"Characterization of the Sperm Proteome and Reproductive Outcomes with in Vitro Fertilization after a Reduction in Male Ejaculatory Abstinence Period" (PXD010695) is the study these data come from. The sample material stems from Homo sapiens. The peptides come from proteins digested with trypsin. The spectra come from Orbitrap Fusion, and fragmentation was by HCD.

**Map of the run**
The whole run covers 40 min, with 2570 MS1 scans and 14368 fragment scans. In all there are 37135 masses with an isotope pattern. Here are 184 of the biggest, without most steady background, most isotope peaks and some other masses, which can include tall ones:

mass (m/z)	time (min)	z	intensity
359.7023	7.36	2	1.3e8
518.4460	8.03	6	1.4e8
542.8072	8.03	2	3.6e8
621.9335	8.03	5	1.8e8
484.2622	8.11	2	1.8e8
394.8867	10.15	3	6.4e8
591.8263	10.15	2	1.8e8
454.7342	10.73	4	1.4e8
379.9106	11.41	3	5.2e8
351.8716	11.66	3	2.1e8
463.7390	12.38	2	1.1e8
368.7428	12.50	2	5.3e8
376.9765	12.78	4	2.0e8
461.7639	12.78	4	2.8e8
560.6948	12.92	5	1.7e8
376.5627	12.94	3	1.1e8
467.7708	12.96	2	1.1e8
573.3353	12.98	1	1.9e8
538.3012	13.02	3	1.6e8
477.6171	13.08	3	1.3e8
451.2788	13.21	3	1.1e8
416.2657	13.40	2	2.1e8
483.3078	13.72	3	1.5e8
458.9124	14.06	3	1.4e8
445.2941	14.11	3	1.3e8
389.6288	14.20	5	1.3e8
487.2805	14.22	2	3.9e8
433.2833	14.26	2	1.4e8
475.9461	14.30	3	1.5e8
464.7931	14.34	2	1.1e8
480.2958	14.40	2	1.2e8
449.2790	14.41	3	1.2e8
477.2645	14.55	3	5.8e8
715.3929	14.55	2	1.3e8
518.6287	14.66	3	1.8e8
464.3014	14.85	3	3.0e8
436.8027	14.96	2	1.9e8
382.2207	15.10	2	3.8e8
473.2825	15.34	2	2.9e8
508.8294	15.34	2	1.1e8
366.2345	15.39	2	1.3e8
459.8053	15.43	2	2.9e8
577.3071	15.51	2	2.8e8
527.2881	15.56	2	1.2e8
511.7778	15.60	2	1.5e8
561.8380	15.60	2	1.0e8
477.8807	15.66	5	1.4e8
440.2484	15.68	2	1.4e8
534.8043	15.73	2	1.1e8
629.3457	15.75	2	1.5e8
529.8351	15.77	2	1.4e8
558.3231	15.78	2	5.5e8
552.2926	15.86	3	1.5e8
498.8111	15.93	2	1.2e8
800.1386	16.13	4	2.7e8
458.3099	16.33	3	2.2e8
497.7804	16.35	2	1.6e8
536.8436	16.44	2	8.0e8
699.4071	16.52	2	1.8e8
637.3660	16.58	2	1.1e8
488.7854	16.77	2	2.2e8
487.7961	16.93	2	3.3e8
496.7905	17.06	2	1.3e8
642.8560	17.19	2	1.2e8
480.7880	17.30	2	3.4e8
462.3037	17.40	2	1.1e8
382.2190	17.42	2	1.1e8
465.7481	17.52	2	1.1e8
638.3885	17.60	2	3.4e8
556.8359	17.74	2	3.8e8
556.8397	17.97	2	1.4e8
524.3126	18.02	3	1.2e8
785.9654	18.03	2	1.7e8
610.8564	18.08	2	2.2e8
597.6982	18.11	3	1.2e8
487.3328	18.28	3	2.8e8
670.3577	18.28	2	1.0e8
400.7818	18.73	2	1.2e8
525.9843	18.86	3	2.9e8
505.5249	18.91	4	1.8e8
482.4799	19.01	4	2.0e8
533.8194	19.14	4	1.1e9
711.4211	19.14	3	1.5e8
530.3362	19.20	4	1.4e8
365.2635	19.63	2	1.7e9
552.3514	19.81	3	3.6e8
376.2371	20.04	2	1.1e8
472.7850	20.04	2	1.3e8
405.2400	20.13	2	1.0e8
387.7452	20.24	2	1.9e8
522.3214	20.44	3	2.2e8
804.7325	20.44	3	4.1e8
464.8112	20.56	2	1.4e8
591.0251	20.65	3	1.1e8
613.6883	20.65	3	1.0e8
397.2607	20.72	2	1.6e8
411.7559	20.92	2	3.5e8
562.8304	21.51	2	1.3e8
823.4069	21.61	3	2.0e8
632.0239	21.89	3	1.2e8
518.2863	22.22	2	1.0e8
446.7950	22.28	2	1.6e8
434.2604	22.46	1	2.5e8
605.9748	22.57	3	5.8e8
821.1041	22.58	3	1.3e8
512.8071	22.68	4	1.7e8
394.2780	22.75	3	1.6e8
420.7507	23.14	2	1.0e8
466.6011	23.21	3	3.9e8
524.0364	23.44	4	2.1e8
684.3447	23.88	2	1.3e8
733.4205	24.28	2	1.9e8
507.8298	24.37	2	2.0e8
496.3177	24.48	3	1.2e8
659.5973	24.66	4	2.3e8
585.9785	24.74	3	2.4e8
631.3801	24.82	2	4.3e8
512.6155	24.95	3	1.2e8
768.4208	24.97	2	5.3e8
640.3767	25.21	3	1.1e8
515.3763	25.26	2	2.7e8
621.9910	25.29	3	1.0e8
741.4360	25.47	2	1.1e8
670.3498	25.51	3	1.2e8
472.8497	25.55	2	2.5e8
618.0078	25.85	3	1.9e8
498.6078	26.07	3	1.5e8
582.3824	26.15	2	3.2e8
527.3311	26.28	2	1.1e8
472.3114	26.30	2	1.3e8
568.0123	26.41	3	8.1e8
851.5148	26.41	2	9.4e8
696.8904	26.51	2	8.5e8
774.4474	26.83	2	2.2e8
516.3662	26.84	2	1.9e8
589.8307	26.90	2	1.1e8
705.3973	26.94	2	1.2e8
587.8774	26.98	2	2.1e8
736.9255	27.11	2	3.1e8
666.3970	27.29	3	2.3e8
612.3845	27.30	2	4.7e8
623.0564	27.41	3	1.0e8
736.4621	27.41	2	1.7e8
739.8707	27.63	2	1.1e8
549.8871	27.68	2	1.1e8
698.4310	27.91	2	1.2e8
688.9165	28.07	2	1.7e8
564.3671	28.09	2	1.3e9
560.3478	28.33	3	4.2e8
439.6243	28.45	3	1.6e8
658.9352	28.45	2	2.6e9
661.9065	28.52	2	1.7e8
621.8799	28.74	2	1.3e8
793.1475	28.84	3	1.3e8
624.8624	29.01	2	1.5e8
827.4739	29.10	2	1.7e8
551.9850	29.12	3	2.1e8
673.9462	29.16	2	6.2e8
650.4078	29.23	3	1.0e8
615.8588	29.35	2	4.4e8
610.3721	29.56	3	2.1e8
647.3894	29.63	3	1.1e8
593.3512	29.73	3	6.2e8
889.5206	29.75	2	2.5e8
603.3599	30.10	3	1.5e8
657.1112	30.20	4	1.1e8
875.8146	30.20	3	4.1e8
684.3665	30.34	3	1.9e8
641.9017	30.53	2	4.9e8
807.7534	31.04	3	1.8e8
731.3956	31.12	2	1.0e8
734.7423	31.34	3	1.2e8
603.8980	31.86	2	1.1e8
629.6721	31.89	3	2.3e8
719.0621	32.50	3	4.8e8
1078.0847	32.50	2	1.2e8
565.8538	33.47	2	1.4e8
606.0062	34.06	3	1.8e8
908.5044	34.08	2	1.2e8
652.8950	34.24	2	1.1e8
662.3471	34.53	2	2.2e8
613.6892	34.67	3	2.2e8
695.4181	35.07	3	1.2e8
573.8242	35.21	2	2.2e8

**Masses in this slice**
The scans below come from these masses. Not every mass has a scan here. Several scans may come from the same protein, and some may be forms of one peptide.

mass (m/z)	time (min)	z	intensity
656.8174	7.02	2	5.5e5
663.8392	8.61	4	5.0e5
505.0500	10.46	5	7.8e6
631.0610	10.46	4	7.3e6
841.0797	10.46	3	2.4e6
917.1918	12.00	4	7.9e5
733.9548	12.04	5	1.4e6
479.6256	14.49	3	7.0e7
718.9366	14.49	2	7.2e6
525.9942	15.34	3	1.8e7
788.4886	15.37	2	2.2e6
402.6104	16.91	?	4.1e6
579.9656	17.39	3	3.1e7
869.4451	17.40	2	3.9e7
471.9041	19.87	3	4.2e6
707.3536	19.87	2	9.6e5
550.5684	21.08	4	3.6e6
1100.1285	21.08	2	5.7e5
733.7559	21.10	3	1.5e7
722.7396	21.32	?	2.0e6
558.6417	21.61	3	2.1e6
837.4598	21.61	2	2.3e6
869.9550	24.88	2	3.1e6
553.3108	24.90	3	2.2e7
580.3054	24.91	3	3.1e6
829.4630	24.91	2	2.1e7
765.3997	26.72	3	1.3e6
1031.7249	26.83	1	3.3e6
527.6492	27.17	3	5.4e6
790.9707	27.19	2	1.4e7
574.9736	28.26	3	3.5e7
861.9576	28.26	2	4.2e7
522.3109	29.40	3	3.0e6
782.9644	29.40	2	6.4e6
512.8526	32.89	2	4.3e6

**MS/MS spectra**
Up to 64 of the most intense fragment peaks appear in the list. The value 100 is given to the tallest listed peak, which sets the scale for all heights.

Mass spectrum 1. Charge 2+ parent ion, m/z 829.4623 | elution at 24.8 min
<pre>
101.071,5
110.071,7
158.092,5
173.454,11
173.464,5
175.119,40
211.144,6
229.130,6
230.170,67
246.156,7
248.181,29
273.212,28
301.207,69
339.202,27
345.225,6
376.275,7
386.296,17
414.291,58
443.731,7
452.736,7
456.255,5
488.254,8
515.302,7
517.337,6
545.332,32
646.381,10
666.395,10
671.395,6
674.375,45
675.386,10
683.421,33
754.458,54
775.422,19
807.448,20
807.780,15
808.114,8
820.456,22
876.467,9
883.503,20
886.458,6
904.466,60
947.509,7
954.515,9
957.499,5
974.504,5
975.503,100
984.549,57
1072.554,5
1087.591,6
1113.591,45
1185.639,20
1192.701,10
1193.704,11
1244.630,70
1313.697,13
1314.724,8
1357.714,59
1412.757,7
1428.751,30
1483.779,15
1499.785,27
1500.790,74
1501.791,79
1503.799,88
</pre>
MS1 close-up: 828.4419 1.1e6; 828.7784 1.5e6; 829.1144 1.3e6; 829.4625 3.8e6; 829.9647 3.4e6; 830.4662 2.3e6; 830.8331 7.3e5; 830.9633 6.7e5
Marked peaks:
175.119 → y1
246.156 → y2
345.225 → y3
683.421 → y6
754.458 → y7
883.503 → y8
984.549 → y9
1113.591 → y10
1244.630 → y11
1357.714 → y12
301.207 → b1
414.291 → b2
545.332 → b3
674.375 → b4
775.422 → b5
904.466 → b6
975.503 → b7
1072.554 → b8
1185.639 → b9
1313.697 → b10
1412.757 → b11
158.092 → y1-NH3
229.130 → y2-NH3
456.255 → y4-NH3
666.395 → y6-NH3
886.458 → b6-H2O
957.499 → b7-H2O
273.212 → a1
386.296 → a2
517.337 → a3
646.381 → a4
876.467 → a6
947.509 → a7
820.456 → parent-H2O 2+
211.144 → internal PL
339.202 → internal PLQ
101.071 → immonium Q
230.170 → cleaved tag
First choice: (tmt)-ALMETEAPLQVAR, firm
Source protein: Tektin-3 (TEKT3, Q9BXF9)

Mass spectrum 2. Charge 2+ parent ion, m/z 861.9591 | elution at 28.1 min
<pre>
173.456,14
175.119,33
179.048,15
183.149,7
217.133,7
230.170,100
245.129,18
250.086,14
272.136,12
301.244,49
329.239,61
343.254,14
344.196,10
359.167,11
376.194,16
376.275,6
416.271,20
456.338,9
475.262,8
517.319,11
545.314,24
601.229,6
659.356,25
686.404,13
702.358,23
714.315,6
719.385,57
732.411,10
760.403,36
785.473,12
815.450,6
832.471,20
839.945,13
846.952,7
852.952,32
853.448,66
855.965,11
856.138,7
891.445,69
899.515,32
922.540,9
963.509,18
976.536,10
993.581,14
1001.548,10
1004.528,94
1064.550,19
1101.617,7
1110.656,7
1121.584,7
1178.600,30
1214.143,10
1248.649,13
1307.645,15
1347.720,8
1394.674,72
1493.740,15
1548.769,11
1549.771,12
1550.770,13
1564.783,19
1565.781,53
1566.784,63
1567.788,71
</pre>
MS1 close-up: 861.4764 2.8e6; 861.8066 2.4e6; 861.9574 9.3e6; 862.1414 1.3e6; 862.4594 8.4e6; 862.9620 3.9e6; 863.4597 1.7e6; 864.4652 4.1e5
Marked peaks:
175.119 → y1
376.194 → y3
475.262 → y4
719.385 → y6
832.471 → y7
963.509 → y8
1064.550 → y9
1178.600 → y10
1307.645 → y11
1394.674 → y12
329.239 → b1
416.271 → b2
545.314 → b3
659.356 → b4
760.403 → b5
891.445 → b6
1004.528 → b7
1248.649 → b9
1347.720 → b10
272.136 → y2-NH3
359.167 → y3-NH3
702.358 → y6-NH3
301.244 → a1
517.319 → a3
732.411 → a5
976.536 → a7
852.952 → parent-H2O 2+
853.448 → parent-NH3 2+
217.133 → internal PF-CO
245.129 → internal PF
344.196 → internal PFV
230.170 → cleaved tag
First choice: (tmt)-VSENTMLPFVSNR, firm
Source protein: Tektin-3 (TEKT3, Q9BXF9)

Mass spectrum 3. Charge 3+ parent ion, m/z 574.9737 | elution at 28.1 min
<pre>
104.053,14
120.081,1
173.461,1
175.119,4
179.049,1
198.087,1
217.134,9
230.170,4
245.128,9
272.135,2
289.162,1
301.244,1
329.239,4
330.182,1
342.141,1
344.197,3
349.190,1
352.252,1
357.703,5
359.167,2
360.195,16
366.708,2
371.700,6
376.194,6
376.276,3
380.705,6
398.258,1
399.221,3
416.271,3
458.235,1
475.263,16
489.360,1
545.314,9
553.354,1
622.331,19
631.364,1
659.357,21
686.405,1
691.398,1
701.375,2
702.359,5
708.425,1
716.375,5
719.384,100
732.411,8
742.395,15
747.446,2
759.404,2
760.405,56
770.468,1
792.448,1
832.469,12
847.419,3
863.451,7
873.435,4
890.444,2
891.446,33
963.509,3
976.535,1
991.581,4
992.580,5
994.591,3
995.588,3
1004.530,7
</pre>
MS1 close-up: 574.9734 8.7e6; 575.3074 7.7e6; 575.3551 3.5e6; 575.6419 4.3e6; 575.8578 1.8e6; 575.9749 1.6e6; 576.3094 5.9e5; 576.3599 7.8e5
Same neutral mass as scan 2, in a different charge state and at about the same time. Recurring here: scan 2's b6, b7, y1, y3, y4, y6, y7 and y8.
Marked peaks:
175.119 → y1
289.162 → y2
376.194 → y3
475.263 → y4
622.331 → y5
719.384 → y6
360.195 → y6 2+
832.469 → y7
963.509 → y8
329.239 → b1
416.271 → b2
545.314 → b3
659.357 → b4
760.405 → b5
891.446 → b6
1004.530 → b7
272.135 → y2-NH3
359.167 → y3-NH3
458.235 → y4-NH3
701.375 → y6-H2O
702.359 → y6-NH3
398.258 → b2-H2O
742.395 → b5-H2O
873.435 → b6-H2O
301.244 → a1
631.364 → a4
732.411 → a5
863.451 → a6
976.535 → a7
217.134 → internal PF-CO
245.128 → internal PF
344.197 → internal PFV
104.053 → immonium M
120.081 → immonium F
230.170 → cleaved tag
First choice: (tmt)-VSENTMLPFVSNR, firm
Source protein: Tektin-3 (TEKT3, Q9BXF9)

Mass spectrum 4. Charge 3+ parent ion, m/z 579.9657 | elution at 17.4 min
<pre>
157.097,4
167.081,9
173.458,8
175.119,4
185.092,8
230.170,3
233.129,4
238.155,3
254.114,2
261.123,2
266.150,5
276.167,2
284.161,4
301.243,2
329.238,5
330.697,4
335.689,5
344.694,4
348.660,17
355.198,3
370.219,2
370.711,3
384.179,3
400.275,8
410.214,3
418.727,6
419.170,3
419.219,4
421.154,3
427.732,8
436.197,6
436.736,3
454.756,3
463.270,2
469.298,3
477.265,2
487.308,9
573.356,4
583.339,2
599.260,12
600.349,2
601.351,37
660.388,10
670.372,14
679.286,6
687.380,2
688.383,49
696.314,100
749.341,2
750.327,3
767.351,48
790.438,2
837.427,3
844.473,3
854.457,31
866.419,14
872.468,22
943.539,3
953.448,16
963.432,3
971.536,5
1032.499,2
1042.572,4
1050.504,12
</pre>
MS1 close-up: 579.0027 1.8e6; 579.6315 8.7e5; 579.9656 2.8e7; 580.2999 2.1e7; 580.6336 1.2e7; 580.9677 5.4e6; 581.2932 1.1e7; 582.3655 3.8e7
Marked peaks:
175.119 → y1
276.167 → y2
436.197 → y3
599.260 → y4
696.314 → y5
348.660 → y5 2+
767.351 → y6
384.179 → y6 2+
866.419 → y7
953.448 → y8
1050.504 → y9
329.238 → b1
400.275 → b2
487.308 → b3
601.351 → b4
688.383 → b5
872.468 → b7
971.536 → b8
1042.572 → b9
419.170 → y3-NH3
679.286 → y5-NH3
749.341 → y6-H2O
750.327 → y6-NH3
1032.499 → y9-H2O
469.298 → b3-H2O
583.339 → b4-H2O
670.372 → b5-H2O
854.457 → b7-H2O
301.243 → a1
573.356 → a4
660.388 → a5
844.473 → a7
943.539 → a8
157.097 → internal SP-CO
167.081 → internal SP-H2O
185.092 → internal SP
233.129 → internal PY-CO
261.123 → internal PY
266.150 → internal PSV-H2O
284.161 → internal PSV
355.198 → internal PSVA
421.154 → internal PYC(cam)
230.170 → cleaved tag
First choice: (tmt)-VASNSPSVAPYC(cam)TR, firm
Source protein: Tektin-3 (TEKT3, Q9BXF9)

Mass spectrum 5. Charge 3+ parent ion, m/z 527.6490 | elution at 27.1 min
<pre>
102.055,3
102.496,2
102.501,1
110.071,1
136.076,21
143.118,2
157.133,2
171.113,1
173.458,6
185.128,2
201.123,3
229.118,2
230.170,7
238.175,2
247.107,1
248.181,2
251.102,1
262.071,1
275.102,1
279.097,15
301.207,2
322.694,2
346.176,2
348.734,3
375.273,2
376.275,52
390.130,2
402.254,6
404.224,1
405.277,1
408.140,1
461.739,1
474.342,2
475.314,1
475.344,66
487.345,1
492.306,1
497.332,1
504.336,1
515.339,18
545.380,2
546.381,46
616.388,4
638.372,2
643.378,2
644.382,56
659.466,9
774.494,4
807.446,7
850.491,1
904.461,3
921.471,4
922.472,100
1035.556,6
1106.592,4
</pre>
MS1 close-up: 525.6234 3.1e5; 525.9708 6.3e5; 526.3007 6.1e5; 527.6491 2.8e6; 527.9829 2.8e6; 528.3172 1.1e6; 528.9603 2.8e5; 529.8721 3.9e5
Marked peaks:
376.275 → y1
475.344 → y2
238.175 → y2 2+
546.381 → y3
659.466 → y4
774.494 → y5
301.207 → b1
402.254 → b2
515.339 → b3
644.382 → b4
807.446 → b5
922.472 → b6
1035.556 → b7
1106.592 → b8
497.332 → b3-H2O
904.461 → b6-H2O
487.345 → a3
616.388 → a4
143.118 → internal AV-CO
157.133 → internal LA-CO
171.113 → internal AV
185.128 → internal LA
201.123 → internal DL-CO
229.118 → internal DL
251.102 → internal YD-CO
279.097 → internal YD
390.130 → internal EYD-H2O
408.140 → internal EYD
102.055 → immonium E
136.076 → immonium Y
230.170 → cleaved tag
First choice: (tmt)-ATLEYDLAVK(tmt), firm
Source protein: Tektin-3 (TEKT3, Q9BXF9)

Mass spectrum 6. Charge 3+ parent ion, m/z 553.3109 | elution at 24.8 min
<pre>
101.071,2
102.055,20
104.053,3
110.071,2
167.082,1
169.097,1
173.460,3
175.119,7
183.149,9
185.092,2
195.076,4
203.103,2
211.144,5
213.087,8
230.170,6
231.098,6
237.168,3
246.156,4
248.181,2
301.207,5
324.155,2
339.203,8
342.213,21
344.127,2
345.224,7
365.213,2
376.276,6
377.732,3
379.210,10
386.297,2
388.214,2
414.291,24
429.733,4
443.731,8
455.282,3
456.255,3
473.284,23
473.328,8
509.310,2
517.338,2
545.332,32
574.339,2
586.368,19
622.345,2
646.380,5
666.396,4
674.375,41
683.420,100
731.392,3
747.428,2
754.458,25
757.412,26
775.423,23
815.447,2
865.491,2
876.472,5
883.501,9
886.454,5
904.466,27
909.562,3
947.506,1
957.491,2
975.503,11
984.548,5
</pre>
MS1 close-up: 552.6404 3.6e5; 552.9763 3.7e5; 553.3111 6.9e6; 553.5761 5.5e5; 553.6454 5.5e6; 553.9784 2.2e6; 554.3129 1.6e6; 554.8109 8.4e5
Same neutral mass as scan 1, in a different charge state and at about the same time. Recurring here: scan 1's b7, y1, y2, y3, y6, y7, y8 and y9.
Marked peaks:
175.119 → y1
246.156 → y2
345.224 → y3
473.284 → y4
586.368 → y5
683.420 → y6
342.213 → y6 2+
754.458 → y7
377.732 → y7 2+
883.501 → y8
984.548 → y9
301.207 → b1
414.291 → b2
545.332 → b3
674.375 → b4
775.423 → b5
904.466 → b6
975.503 → b7
456.255 → y4-NH3
666.396 → y6-NH3
865.491 → y8-H2O
757.412 → b5-H2O
886.454 → b6-H2O
957.491 → b7-H2O
386.297 → a2
517.338 → a3
646.380 → a4
747.428 → a5
876.472 → a6
947.506 → a7
169.097 → internal AP
183.149 → internal PL-CO
203.103 → internal ET-CO
211.144 → internal PL
213.087 → internal ET-H2O
231.098 → internal ET
339.203 → internal PLQ
509.310 → internal PLQVA
101.071 → immonium Q
102.055 → immonium E
104.053 → immonium M
230.170 → cleaved tag
First choice: (tmt)-ALMETEAPLQVAR, firm
Source protein: Tektin-3 (TEKT3, Q9BXF9)

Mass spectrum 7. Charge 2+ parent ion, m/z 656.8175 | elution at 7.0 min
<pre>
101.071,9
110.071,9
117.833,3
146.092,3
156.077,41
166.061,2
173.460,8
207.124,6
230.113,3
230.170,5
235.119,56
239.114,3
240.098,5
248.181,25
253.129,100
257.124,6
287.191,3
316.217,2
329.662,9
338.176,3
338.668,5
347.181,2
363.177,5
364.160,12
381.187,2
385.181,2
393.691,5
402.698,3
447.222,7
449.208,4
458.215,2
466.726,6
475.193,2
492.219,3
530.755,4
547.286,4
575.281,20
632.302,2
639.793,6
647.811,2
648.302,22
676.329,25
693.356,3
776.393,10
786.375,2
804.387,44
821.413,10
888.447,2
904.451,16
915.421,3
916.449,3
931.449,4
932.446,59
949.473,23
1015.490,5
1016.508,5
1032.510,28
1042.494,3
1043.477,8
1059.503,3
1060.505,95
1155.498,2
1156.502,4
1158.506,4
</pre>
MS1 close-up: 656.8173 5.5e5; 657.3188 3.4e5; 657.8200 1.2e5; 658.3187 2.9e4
Marked peaks:
156.077 → y1
253.129 → y2
381.187 → y3
287.191 → b1
447.222 → b2
575.281 → b3
676.329 → b4
804.387 → b5
932.446 → b6
1060.505 → b7
235.119 → y2-H2O
363.177 → y3-H2O
364.160 → y3-NH3
492.219 → y4-NH3
786.375 → b5-H2O
915.421 → b6-NH3
1042.494 → b7-H2O
1043.477 → b7-NH3
547.286 → a3
776.393 → a5
904.451 → a6
1032.510 → a7
647.811 → parent-H2O 2+
648.302 → parent-NH3 2+
230.113 → internal QT
257.124 → internal QQ
385.181 → internal QQQ
101.071 → immonium Q
110.071 → immonium H
230.170 → cleaved tag
First choice: (tmt)-GC(cam)QTQQQPH, firm
Source protein: Sperm mitochondrial-associated cysteine-rich protein (SMCP, P49901)

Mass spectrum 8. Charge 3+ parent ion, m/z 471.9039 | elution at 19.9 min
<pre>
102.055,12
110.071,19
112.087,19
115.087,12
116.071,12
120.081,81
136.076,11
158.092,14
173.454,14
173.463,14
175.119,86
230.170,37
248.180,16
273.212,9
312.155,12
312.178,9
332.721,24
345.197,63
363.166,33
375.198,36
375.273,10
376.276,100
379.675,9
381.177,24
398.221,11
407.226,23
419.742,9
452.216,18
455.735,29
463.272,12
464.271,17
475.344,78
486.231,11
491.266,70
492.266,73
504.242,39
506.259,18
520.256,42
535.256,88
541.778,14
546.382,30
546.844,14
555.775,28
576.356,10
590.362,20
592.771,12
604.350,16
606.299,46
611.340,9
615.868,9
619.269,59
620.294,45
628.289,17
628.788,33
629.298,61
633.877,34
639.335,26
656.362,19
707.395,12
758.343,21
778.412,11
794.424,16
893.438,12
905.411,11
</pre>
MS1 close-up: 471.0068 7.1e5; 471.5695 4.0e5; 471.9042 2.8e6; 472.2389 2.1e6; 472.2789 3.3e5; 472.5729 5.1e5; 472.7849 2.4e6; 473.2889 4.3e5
Marked peaks:
175.119 → y1
375.198 → y3
504.242 → y4
619.269 → y5
535.256 → y8 2+
345.197 → b1
492.266 → b2
639.335 → b3
398.221 → b4 2+
455.735 → b5 2+
520.256 → b6 2+
555.775 → b7 2+
620.294 → b8 2+
158.092 → y1-NH3
486.231 → y4-H2O
758.343 → y6-NH3
379.675 → y6-NH3 2+
905.411 → y7-NH3
778.412 → b4-NH3
893.438 → b5-NH3
464.271 → a2
611.340 → a3
102.055 → immonium E
112.087 → immonium R-NH3
120.081 → immonium F
230.170 → cleaved tag
First choice: (tmt)-DFFRDEAER, firm
Source protein: Dipeptidase 1 (DPEP1, P16444)

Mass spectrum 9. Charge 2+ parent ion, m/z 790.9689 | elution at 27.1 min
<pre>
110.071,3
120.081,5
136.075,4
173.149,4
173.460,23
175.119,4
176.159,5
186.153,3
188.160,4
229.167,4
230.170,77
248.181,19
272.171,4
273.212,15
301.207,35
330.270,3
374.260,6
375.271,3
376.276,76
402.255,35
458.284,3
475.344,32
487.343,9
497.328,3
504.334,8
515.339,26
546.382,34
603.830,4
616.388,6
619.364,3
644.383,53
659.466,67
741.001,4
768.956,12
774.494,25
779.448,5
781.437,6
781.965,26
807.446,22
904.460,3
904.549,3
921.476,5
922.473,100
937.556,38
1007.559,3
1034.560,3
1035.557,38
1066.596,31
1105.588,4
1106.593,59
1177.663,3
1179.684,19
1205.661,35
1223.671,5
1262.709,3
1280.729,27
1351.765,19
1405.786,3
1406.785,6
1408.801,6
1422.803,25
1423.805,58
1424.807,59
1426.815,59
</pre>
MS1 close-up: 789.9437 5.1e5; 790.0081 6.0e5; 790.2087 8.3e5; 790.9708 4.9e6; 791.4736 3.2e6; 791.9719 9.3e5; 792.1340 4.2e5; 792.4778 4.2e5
Same neutral mass as scan 5, at another charge and at about the same time. The peaks in common include that scan's b6, b7, b8, y1, y2, y3, y4 and y5.
Marked peaks:
376.276 → y1
475.344 → y2
546.382 → y3
659.466 → y4
774.494 → y5
937.556 → y6
1066.596 → y7
1179.684 → y8
1280.729 → y9
301.207 → b1
402.255 → b2
515.339 → b3
644.383 → b4
807.446 → b5
922.473 → b6
1035.557 → b7
1106.593 → b8
1205.661 → b9
1262.709 → y9-H2O
497.328 → b3-H2O
904.460 → b6-H2O
273.212 → a1
374.260 → a2
487.343 → a3
616.388 → a4
779.448 → a5
1007.559 → a7
1177.663 → a9
781.965 → parent-H2O 2+
136.075 → immonium Y
230.170 → cleaved tag
First choice: (tmt)-ATLEYDLAVK(tmt), firm
Source protein: Tektin-3 (TEKT3, Q9BXF9)

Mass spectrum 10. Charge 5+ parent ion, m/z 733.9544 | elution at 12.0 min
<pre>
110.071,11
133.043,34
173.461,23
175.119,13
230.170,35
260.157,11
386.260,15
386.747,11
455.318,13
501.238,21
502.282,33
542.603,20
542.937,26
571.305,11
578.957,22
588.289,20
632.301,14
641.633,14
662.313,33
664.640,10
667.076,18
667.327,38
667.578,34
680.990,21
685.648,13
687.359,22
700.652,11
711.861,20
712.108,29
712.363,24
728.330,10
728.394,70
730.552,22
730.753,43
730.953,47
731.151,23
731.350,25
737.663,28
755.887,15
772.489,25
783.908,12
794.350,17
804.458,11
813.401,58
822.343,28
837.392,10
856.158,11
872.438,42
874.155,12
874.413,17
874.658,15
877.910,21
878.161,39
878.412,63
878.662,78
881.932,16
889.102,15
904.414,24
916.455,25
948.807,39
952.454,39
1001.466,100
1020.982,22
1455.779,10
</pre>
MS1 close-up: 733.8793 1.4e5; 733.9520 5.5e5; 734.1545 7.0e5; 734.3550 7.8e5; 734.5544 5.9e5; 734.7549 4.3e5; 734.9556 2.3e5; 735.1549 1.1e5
Marked peaks:
175.119 → y1
904.414 → y7
1001.466 → y8
501.238 → y8 2+
1455.779 → y10
728.394 → y10 2+
872.438 → y12 2+
952.454 → y13 2+
1020.982 → y14 2+
680.990 → y14 3+
916.455 → y18 3+
948.807 → y19 3+
502.282 → b3
662.313 → b4
822.343 → b5
687.359 → b8 2+
755.887 → b9 2+
813.401 → b10 2+
542.603 → b10 3+
881.932 → b11 2+
588.289 → b11 3+
641.633 → b12 3+
737.663 → b14 3+
889.102 → b16 3+
783.908 → y11-NH3 2+
794.350 → a5
730.552 → parent-NH3 5+
455.318 → internal PK(tmt)
804.458 → internal PPK(tmt)HN(deam)
110.071 → immonium H
133.043 → immonium C(cam)
230.170 → cleaved tag
542.937 → b10 3+ isotope
730.753 → parent-NH3 5+ isotope
730.953 → parent-NH3 5+ 2nd isotope
731.151 → parent-NH3 5+ 3rd isotope
First choice: (tmt)-GSQC(cam)C(cam)PPK(tmt)HN(deam)HC(cam)C(cam)QPK(tmt)PPC(cam)C(cam)IQAR, firm
Source protein: Sperm mitochondrial-associated cysteine-rich protein (SMCP, P49901)

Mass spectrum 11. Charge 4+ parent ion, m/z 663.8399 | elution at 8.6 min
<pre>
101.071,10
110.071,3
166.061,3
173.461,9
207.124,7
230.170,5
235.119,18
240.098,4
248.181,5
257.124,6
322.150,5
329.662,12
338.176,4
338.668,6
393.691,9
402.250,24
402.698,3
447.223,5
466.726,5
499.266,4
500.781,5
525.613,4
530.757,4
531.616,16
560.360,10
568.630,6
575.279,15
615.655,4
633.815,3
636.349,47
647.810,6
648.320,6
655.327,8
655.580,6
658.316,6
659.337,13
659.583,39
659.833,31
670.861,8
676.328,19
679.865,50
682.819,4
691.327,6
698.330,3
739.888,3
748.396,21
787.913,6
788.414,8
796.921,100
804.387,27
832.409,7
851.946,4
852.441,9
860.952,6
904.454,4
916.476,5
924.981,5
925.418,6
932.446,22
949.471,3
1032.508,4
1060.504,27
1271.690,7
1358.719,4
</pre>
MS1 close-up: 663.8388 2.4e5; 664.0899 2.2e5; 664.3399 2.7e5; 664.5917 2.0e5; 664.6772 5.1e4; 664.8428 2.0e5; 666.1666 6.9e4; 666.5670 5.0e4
Against scan 7, the neutral mass is about 1339.71 Da heavier. Recurring here: that scan's b2, b3, b4, b5, b6 and b7.
Marked peaks:
560.360 → y3
402.250 → y5 2+
1271.690 → y9
636.349 → y9 2+
1358.719 → y10
679.865 → y10 2+
748.396 → y11 2+
499.266 → y11 3+
796.921 → y12 2+
531.616 → y12 3+
860.952 → y13 2+
924.981 → y14 2+
447.223 → b2
575.279 → b3
676.328 → b4
804.387 → b5
932.446 → b6
1060.504 → b7
647.810 → b9 2+
691.327 → b10 2+
925.418 → b14 2+
698.330 → b16 3+
670.861 → y10-H2O 2+
739.888 → y11-NH3 2+
787.913 → y12-H2O 2+
788.414 → y12-NH3 2+
851.946 → y13-H2O 2+
852.441 → y13-NH3 2+
658.316 → b4-H2O
682.819 → b10-NH3 2+
904.454 → a6
1032.508 → a7
659.337 → parent-H2O 4+
659.583 → parent-NH3 4+
207.124 → internal PH-CO
235.119 → internal PH
257.124 → internal QQ
322.150 → internal PHS
101.071 → immonium Q
110.071 → immonium H
230.170 → cleaved tag
659.833 → parent-NH3 4+ isotope
First choice: (tmt)-GC(cam)QTQQQPHSPQNESRPSK(tmt), firm
Source protein: Sperm mitochondrial-associated cysteine-rich protein (SMCP, P49901)

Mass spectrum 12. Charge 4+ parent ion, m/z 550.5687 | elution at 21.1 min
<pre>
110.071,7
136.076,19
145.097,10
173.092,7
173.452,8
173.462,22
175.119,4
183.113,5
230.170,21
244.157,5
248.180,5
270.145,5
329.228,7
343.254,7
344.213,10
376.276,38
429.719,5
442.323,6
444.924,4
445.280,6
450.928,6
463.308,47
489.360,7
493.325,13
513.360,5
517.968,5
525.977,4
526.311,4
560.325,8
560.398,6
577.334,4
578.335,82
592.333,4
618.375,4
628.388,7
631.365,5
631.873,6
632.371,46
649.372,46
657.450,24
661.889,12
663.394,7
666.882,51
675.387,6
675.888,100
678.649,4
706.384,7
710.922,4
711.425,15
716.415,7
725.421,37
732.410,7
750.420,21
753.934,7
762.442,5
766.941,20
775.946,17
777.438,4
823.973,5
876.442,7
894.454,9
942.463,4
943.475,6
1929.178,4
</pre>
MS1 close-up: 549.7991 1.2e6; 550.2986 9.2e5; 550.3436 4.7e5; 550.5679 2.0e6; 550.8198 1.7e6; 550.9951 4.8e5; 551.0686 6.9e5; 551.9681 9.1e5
Marked peaks:
376.276 → y1
463.308 → y2
578.335 → y3
649.372 → y4
750.420 → y5
343.254 → b1
442.323 → b2
513.360 → b3
628.388 → b4
493.325 → b5 2+
632.371 → b7 2+
675.888 → b8 2+
725.421 → b9 2+
775.946 → b10 2+
560.325 → y3-H2O
631.365 → y4-H2O
732.410 → y5-H2O
777.438 → y10-H2O 2+
666.882 → b8-H2O 2+
716.415 → b9-H2O 2+
766.941 → b10-H2O 2+
145.097 → internal TA-CO
173.092 → internal TA
136.076 → immonium Y
230.170 → cleaved tag
First choice: (tmt)-IVADK(tmt)DYSVTAN(deam)SK(tmt), firm
Source protein: L-lactate dehydrogenase B chain (LDHB, P07195)

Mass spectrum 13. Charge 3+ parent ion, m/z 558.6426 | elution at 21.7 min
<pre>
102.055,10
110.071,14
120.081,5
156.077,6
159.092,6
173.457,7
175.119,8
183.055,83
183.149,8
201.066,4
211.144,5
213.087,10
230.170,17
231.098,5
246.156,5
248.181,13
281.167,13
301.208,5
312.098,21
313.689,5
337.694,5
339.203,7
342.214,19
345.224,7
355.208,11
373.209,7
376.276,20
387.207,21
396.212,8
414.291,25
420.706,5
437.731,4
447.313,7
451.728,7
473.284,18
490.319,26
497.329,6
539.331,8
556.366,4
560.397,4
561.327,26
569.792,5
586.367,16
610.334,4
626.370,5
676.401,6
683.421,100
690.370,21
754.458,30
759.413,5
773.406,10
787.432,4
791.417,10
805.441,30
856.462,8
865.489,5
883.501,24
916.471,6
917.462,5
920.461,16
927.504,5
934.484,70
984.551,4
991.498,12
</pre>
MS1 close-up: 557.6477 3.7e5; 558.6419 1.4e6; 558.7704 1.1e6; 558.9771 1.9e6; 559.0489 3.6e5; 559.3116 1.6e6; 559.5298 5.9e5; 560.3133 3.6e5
Against scan 6, this peptide measures about 16.00 Da heavier. The peaks in common include that scan's y3, y4, y5, y6, y6 2+, y7, y8 and y9. Moved by the same mass: scan 6's b3 to 561.327, b4 to 690.370, b5 to 791.417, b6 to 920.461, b7 to 991.498.
Marked peaks:
175.119 → y1
246.156 → y2
345.224 → y3
473.284 → y4
586.367 → y5
683.421 → y6
342.214 → y6 2+
754.458 → y7
883.501 → y8
984.551 → y9
301.208 → b1
414.291 → b2
561.327 → b3
690.370 → b4
791.417 → b5
920.461 → b6
991.498 → b7
865.489 → y8-H2O
497.329 → b3-CH4SO
626.370 → b4-CH4SO
773.406 → b5-H2O
856.462 → b6-CH4SO
927.504 → b7-CH4SO
183.149 → internal PL-CO
211.144 → internal PL
213.087 → internal ET-H2O
231.098 → internal ET
339.203 → internal PLQ
102.055 → immonium E
230.170 → cleaved tag
First choice: (tmt)-ALM(ox)ETEAPLQVAR, firm
Source protein: Tektin-3 (TEKT3, Q9BXF9)

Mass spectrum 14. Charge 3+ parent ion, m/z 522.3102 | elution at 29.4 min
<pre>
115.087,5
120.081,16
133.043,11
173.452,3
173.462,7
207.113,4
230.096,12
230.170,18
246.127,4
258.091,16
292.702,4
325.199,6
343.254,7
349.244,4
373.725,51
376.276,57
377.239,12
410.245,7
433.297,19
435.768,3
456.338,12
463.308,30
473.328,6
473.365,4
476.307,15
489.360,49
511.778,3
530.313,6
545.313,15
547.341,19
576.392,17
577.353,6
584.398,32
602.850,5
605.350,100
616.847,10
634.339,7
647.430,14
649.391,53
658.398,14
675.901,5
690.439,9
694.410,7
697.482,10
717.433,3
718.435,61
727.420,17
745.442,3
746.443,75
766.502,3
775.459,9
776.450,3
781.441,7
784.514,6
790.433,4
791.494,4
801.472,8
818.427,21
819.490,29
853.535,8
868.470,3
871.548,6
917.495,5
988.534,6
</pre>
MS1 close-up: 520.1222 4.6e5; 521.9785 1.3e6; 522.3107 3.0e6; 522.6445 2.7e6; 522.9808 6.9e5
Marked peaks:
376.276 → y1
463.308 → y2
576.392 → y3
647.430 → y4
343.254 → b1
545.313 → b3
658.398 → b4
818.427 → b5
917.495 → b6
988.534 → b7
790.433 → a5
133.043 → immonium C(cam)
230.170 → cleaved tag
First choice: (tmt)-ISDLC(cam)VALSK(tmt) at M+1, firm
Source protein: Ubiquitin carboxyl-terminal hydrolase 11 (USP11, P51784)

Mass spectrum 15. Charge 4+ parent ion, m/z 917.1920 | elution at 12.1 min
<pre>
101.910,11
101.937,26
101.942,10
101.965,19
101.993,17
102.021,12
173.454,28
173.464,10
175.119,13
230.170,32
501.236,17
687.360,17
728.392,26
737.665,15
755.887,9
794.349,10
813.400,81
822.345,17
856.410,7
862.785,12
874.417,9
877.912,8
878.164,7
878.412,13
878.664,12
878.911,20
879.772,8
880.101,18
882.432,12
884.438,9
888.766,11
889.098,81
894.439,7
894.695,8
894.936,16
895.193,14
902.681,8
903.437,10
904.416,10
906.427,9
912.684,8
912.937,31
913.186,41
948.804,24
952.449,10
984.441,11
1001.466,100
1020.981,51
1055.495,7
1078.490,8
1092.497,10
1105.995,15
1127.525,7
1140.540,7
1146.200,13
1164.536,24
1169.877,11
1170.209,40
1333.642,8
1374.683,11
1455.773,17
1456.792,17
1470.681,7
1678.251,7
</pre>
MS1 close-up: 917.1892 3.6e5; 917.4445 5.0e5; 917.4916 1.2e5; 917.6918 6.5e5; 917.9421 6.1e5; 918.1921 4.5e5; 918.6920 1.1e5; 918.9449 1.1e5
Same neutral mass as scan 10, in a different charge state and at about the same time. The peaks in common include that scan's y7, y8, y8 2+, y10, y10 2+, y13 2+, y14 2+ and y19 3+.
Marked peaks:
175.119 → y1
904.416 → y7
1001.466 → y8
501.236 → y8 2+
1455.773 → y10
728.392 → y10 2+
952.449 → y13 2+
1020.981 → y14 2+
1078.490 → y15 2+
948.804 → y19 3+
1055.495 → y21 3+
822.345 → b5
687.360 → b8 2+
755.887 → b9 2+
813.400 → b10 2+
1105.995 → b14 2+
737.665 → b14 3+
889.098 → b16 3+
1164.536 → b23 3+
984.441 → y8-NH3
794.349 → a5
912.684 → parent-H2O 4+
912.937 → parent-NH3 4+
230.170 → cleaved tag
913.186 → parent-NH3 4+ isotope
First choice: (tmt)-GSQC(cam)C(cam)PPK(tmt)HN(deam)HC(cam)C(cam)QPK(tmt)PPC(cam)C(cam)IQAR, good
Source protein: Sperm mitochondrial-associated cysteine-rich protein (SMCP, P49901)

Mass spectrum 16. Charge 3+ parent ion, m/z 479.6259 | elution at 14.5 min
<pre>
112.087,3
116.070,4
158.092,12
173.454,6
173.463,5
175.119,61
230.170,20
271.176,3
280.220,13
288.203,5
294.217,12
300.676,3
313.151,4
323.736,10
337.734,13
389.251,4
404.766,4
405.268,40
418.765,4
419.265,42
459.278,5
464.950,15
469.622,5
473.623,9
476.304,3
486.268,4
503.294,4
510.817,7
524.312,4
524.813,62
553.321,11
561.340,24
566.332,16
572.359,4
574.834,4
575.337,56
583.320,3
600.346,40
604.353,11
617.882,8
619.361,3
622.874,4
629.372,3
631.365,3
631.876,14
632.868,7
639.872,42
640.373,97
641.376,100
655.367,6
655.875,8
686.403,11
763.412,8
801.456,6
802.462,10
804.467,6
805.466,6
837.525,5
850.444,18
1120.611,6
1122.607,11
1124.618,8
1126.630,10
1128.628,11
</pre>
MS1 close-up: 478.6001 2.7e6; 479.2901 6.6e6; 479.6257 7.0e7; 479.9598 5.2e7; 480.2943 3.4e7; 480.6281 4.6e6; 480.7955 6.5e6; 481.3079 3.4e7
Marked peaks:
175.119 → y1
288.203 → y2
389.251 → y3
503.294 → y4
600.346 → y5
300.676 → y5 2+
763.412 → y6
850.444 → y7
294.217 → b1 2+
337.734 → b2 2+
837.525 → b3
419.265 → b3 2+
524.813 → b5 2+
575.337 → b6 2+
631.876 → b7 2+
158.092 → y1-NH3
271.176 → y2-NH3
486.268 → y4-NH3
583.320 → y5-NH3
459.278 → b4-NH3 2+
566.332 → b6-H2O 2+
622.874 → b7-H2O 2+
473.623 → parent-H2O 3+
313.151 → internal PNT
112.087 → immonium R-NH3
230.170 → cleaved tag
First choice: (tmt)-K(tmt)SYPNTLR, firm
Source protein: Tektin-3 (TEKT3, Q9BXF9)

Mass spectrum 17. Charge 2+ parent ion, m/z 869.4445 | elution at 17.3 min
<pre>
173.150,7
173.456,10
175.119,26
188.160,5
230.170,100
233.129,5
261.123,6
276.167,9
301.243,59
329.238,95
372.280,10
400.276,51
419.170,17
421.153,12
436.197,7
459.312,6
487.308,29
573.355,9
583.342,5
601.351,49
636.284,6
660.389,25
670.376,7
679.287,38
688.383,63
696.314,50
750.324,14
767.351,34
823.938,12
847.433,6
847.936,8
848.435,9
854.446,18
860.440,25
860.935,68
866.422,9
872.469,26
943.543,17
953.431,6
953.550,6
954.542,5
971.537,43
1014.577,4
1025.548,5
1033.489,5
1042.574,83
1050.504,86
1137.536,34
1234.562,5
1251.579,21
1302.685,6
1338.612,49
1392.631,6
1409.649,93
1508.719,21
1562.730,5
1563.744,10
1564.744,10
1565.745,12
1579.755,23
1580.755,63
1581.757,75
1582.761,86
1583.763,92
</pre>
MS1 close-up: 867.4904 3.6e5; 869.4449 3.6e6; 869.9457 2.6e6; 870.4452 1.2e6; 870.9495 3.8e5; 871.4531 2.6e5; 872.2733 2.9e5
The same neutral mass as scan 4, in a different charge state and at about the same time. Recurring here: scan 4's b9, y1, y2, y3, y5, y6, y7 and y9.
Marked peaks:
175.119 → y1
276.167 → y2
436.197 → y3
696.314 → y5
767.351 → y6
866.422 → y7
1050.504 → y9
1137.536 → y10
1251.579 → y11
1338.612 → y12
1409.649 → y13
329.238 → b1
400.276 → b2
487.308 → b3
601.351 → b4
688.383 → b5
872.469 → b7
971.537 → b8
1042.574 → b9
1302.685 → b11
419.170 → y3-NH3
679.287 → y5-NH3
750.324 → y6-NH3
1234.562 → y11-NH3
1392.631 → y13-NH3
583.342 → b4-H2O
670.376 → b5-H2O
1025.548 → b9-NH3
301.243 → a1
372.280 → a2
459.312 → a3
573.355 → a4
660.389 → a5
943.543 → a8
1014.577 → a9
860.440 → parent-H2O 2+
860.935 → parent-NH3 2+
233.129 → internal PY-CO
261.123 → internal PY
421.153 → internal PYC(cam)
230.170 → cleaved tag
First choice: (tmt)-VASNSPSVAPYC(cam)TR, firm
Source protein: Tektin-3 (TEKT3, Q9BXF9)

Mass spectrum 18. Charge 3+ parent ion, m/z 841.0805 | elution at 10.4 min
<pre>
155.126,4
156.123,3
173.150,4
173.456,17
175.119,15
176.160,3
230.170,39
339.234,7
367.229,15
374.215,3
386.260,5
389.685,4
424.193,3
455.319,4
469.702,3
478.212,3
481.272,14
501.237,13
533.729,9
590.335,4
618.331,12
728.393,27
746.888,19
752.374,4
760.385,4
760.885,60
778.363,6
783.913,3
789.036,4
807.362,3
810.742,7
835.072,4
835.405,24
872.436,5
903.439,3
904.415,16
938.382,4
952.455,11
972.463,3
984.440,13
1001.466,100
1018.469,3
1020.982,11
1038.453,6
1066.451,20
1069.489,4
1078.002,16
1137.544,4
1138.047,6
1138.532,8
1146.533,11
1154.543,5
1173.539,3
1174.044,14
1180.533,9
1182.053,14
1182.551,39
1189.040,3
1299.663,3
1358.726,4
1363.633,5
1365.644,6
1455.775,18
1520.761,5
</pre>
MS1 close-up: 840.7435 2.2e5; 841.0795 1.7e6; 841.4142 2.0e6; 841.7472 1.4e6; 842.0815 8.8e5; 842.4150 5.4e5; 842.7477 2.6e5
Compared with scan 10, the neutral mass is about 1144.52 Da lighter. The peaks in common include scan 10's y7, y8, y8 2+, y10, y10 2+, y12 2+, y13 2+ and y14 2+.
Marked peaks:
175.119 → y1
374.215 → y3
807.362 → y6
904.415 → y7
1001.466 → y8
501.237 → y8 2+
1358.726 → y9
1455.775 → y10
728.393 → y10 2+
872.436 → y12 2+
952.455 → y13 2+
1020.982 → y14 2+
1078.002 → y15 2+
367.229 → b1
481.272 → b2
618.331 → b3
778.363 → b4
389.685 → b4 2+
469.702 → b5 2+
1066.451 → b6
533.729 → b6 2+
1520.761 → b8
760.885 → b8 2+
1138.532 → b14 2+
984.440 → y8-NH3
783.913 → y11-NH3 2+
1069.489 → y15-NH3 2+
752.374 → b8-NH3 2+
339.234 → a1
590.335 → a3
1038.453 → a6
835.072 → parent-H2O 3+
835.405 → parent-NH3 3+
455.319 → internal PK(tmt)
230.170 → cleaved tag
First choice: (tmt)-HNHC(cam)C(cam)QPK(tmt)PPC(cam)C(cam)IQAR, firm
Source protein: Sperm mitochondrial-associated cysteine-rich protein (SMCP, P49901)

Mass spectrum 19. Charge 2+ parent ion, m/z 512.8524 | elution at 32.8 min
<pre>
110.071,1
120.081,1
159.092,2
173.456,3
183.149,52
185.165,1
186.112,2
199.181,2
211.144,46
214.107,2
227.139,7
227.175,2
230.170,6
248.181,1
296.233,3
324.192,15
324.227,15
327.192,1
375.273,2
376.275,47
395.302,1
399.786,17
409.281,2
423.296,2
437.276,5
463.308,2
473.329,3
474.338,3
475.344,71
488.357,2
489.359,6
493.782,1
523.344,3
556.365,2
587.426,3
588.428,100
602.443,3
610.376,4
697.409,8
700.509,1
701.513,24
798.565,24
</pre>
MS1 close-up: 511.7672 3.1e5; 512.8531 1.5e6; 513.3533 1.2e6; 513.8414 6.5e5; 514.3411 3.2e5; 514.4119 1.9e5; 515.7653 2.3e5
Marked peaks:
376.275 → y1
475.344 → y2
588.428 → y3
701.513 → y4
798.565 → y5
399.786 → y5 2+
227.139 → b2
324.192 → b3
437.276 → b4
409.281 → a4
183.149 → internal LP-CO
199.181 → internal II-CO
211.144 → internal LP
227.175 → internal II
324.227 → internal LPI
423.296 → internal PIIV
230.170 → cleaved tag
First choice: (ac)-ALPIIVK(tmt), firm
Source protein: Ubiquitin-like domain-containing CTD phosphatase 1 (UBLCP1, Q8WVY7)

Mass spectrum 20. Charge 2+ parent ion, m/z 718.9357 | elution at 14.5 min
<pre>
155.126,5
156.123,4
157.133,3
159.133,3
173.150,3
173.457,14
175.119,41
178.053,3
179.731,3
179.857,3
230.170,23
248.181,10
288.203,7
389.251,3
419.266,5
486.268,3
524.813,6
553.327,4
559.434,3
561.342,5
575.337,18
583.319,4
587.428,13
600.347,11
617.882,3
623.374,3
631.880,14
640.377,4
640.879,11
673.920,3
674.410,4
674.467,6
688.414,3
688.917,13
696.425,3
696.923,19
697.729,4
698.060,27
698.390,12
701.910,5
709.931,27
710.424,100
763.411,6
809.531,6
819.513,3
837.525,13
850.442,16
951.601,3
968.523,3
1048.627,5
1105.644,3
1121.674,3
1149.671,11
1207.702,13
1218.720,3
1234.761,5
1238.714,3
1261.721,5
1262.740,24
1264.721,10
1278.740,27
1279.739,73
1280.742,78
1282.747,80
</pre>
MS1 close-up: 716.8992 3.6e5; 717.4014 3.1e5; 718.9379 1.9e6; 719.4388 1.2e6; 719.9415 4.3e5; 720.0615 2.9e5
The same neutral mass as scan 16, in a different charge state and at about the same time. Recurring here: that scan's b6 2+, b7 2+, y1, y2, y3, y5, y6 and y7.
Marked peaks:
175.119 → y1
288.203 → y2
389.251 → y3
600.347 → y5
763.411 → y6
850.442 → y7
587.428 → b1
674.467 → b2
837.525 → b3
1048.627 → b5
524.813 → b5 2+
1149.671 → b6
575.337 → b6 2+
1262.740 → b7
631.880 → b7 2+
486.268 → y4-NH3
583.319 → y5-NH3
819.513 → b3-H2O
559.434 → a1
809.531 → a3
1121.674 → a6
1234.761 → a7
709.931 → parent-H2O 2+
710.424 → parent-NH3 2+
230.170 → cleaved tag
First choice: (tmt)-K(tmt)SYPNTLR, firm
Source protein: Tektin-3 (TEKT3, Q9BXF9)

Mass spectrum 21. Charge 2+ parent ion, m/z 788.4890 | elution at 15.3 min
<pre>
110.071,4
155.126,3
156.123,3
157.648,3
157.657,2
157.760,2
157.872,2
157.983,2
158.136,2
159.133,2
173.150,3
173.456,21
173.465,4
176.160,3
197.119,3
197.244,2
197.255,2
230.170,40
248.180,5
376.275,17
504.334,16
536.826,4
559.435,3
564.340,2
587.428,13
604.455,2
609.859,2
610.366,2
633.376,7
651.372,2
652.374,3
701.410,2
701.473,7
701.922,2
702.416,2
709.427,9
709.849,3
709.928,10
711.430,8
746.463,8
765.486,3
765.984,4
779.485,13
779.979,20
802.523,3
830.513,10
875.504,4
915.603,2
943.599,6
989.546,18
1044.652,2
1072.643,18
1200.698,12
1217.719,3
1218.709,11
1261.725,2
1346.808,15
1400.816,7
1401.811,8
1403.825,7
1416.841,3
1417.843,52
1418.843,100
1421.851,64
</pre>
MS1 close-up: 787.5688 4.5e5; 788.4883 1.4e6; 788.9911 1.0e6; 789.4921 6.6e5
Marked peaks:
376.275 → y1
504.334 → y2
633.376 → y3
746.463 → y4
875.504 → y5
989.546 → y6
587.428 → b1
701.473 → b2
830.513 → b3
943.599 → b4
1072.643 → b5
536.826 → b5 2+
1200.698 → b6
559.435 → a1
802.523 → a3
915.603 → a4
1044.652 → a5
779.485 → parent-H2O 2+
779.979 → parent-NH3 2+
230.170 → cleaved tag
First choice: (tmt)-K(tmt)NELEQK(tmt), firm
Source protein: 26S proteasome non-ATPase regulatory subunit 14 (PSMD14, O00487)

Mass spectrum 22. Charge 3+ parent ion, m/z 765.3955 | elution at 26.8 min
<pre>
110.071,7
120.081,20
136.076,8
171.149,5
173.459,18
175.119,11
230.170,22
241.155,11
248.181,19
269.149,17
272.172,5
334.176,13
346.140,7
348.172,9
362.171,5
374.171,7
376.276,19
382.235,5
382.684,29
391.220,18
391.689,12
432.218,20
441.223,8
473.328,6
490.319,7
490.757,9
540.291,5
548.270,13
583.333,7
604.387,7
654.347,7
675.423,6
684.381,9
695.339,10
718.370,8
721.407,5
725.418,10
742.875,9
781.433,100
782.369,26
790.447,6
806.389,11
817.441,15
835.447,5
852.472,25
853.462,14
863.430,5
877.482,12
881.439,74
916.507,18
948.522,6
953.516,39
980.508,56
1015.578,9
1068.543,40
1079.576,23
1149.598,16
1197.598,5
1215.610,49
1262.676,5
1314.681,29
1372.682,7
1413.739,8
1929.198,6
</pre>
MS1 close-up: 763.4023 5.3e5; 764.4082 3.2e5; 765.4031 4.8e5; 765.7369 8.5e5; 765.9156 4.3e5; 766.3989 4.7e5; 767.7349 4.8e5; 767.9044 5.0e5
Marked peaks:
175.119 → y1
583.333 → y5
684.381 → y6
781.433 → y7
391.220 → y7 2+
852.472 → y8
953.516 → y9
1068.543 → y10
1215.610 → y11
1314.681 → y12
1413.739 → y13
548.270 → b3
695.339 → b4
782.369 → b5
881.439 → b6
980.508 → b7
1079.576 → b8
835.447 → y8-NH3
1197.598 → y11-H2O
718.370 → b5-CH4SO
817.441 → b6-CH4SO
863.430 → b6-H2O
916.507 → b7-CH4SO
1015.578 → b8-CH4SO
334.176 → internal FSV
362.171 → internal VFD
110.071 → immonium H
120.081 → immonium F
230.170 → cleaved tag
First choice: (tmt)-GM(ox)NFSVVVFDTAPTGHTLR, good
Source protein: ATPase GET3 (GET3, O43681)

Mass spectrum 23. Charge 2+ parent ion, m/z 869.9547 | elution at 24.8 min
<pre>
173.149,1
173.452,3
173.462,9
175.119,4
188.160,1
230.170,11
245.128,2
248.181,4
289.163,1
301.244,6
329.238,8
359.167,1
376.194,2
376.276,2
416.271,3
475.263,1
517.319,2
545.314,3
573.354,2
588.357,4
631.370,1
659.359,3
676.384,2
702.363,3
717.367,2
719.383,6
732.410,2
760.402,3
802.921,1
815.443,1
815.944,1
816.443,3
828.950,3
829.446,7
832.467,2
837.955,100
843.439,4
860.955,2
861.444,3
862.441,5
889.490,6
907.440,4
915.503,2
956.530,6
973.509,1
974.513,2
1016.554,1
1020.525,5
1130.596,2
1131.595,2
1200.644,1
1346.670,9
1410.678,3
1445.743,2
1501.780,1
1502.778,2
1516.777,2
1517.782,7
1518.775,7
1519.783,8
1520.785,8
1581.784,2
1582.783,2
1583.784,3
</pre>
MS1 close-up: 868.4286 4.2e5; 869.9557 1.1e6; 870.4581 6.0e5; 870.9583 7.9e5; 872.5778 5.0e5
Against scan 2, the neutral mass is about 15.99 Da heavier. Shared peaks include scan 2's b3, b4, b5, y1, y3, y4, y6 and y7. Shifted by that mass: that scan's b6 to 907.440, b7 to 1020.525, y12 to 1410.678.
Marked peaks:
175.119 → y1
289.163 → y2
376.194 → y3
475.263 → y4
719.383 → y6
832.467 → y7
1410.678 → y12
329.238 → b1
416.271 → b2
545.314 → b3
659.359 → b4
760.402 → b5
907.440 → b6
1020.525 → b7
359.167 → y3-NH3
702.363 → y6-NH3
815.443 → y7-NH3
915.503 → y8-CH4SO
1016.554 → y9-CH4SO
1130.596 → y10-CH4SO
1346.670 → y12-CH4SO
843.439 → b6-CH4SO
956.530 → b7-CH4SO
1200.644 → b9-CH4SO
301.244 → a1
517.319 → a3
732.410 → a5
837.955 → parent-CH4SO 2+
860.955 → parent-H2O 2+
861.444 → parent-NH3 2+
230.170 → cleaved tag
1131.595 → y10-CH4SO isotope
First choice: (tmt)-VSENTM(ox)LPFVSNR, firm
Source protein: Tektin-3 (TEKT3, Q9BXF9)

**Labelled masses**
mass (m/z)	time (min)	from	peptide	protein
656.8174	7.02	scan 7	(tmt)-GC(cam)QTQQQPH	SMCP
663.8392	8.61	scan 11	(tmt)-GC(cam)QTQQQPHSPQNESRPSK(tmt)	SMCP
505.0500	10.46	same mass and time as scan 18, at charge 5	(tmt)-HNHC(cam)C(cam)QPK(tmt)PPC(cam)C(cam)IQAR	SMCP
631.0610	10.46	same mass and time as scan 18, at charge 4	(tmt)-HNHC(cam)C(cam)QPK(tmt)PPC(cam)C(cam)IQAR	SMCP
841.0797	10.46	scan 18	(tmt)-HNHC(cam)C(cam)QPK(tmt)PPC(cam)C(cam)IQAR	SMCP
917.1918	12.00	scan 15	(tmt)-GSQC(cam)C(cam)PPK(tmt)HN(deam)HC(cam)C(cam)QPK(tmt)PPC(cam)C(cam)IQAR	SMCP
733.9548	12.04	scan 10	(tmt)-GSQC(cam)C(cam)PPK(tmt)HN(deam)HC(cam)C(cam)QPK(tmt)PPC(cam)C(cam)IQAR	SMCP
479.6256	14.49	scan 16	(tmt)-K(tmt)SYPNTLR	TEKT3
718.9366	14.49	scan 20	(tmt)-K(tmt)SYPNTLR	TEKT3
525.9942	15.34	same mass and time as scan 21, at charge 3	(tmt)-K(tmt)NELEQK(tmt)	PSMD14
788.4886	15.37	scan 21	(tmt)-K(tmt)NELEQK(tmt)	PSMD14
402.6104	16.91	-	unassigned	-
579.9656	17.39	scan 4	(tmt)-VASNSPSVAPYC(cam)TR	TEKT3
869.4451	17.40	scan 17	(tmt)-VASNSPSVAPYC(cam)TR	TEKT3
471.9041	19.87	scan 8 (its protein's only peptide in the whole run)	(tmt)-DFFRDEAER	DPEP1 (rests on one peptide)
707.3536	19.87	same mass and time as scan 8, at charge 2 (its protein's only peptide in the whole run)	(tmt)-DFFRDEAER	DPEP1 (rests on one peptide)
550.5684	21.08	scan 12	(tmt)-IVADK(tmt)DYSVTAN(deam)SK(tmt)	LDHB
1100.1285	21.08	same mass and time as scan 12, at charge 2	(tmt)-IVADK(tmt)DYSVTAN(deam)SK(tmt)	LDHB
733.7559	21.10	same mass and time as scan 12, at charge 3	(tmt)-IVADK(tmt)DYSVTAN(deam)SK(tmt)	LDHB
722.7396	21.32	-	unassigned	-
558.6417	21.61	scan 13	(tmt)-ALM(ox)ETEAPLQVAR	TEKT3
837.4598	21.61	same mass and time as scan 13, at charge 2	(tmt)-ALM(ox)ETEAPLQVAR	TEKT3
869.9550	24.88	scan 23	(tmt)-VSENTM(ox)LPFVSNR	TEKT3
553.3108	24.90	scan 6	(tmt)-ALMETEAPLQVAR	TEKT3
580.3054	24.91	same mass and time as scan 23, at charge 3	(tmt)-VSENTM(ox)LPFVSNR	TEKT3
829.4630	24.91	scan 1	(tmt)-ALMETEAPLQVAR	TEKT3
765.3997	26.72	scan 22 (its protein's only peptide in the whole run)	(tmt)-GM(ox)NFSVVVFDTAPTGHTLR	GET3 (rests on one peptide)
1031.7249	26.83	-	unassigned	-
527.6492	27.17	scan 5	(tmt)-ATLEYDLAVK(tmt)	TEKT3
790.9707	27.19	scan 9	(tmt)-ATLEYDLAVK(tmt)	TEKT3
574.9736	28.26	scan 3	(tmt)-VSENTMLPFVSNR	TEKT3
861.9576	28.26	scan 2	(tmt)-VSENTMLPFVSNR	TEKT3
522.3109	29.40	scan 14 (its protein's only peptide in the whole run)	(tmt)-ISDLC(cam)VALSK(tmt) at M+1	USP11 (rests on one peptide)
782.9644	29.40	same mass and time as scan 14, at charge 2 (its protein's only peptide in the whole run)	(tmt)-ISDLC(cam)VALSK(tmt) at M+1	USP11 (rests on one peptide)
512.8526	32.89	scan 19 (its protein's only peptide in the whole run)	(ac)-ALPIIVK(tmt)	UBLCP1 (rests on one peptide)

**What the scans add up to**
- Scans 1, 2, 3, 4, 5, 6, 9, 13, 16, 17, 20 and 23: 5 peptides of Tektin-3 (TEKT3, Q9BXF9). These scans cover residues 58-71, 75-87, 184-196, 453-462 and 478-485 of its 490 residues.
- Scans 7, 10, 11, 15 and 18: 4 peptides of Sperm mitochondrial-associated cysteine-rich protein (SMCP, P49901). These scans cover residues 47-70 and 98-116 of its 116 residues.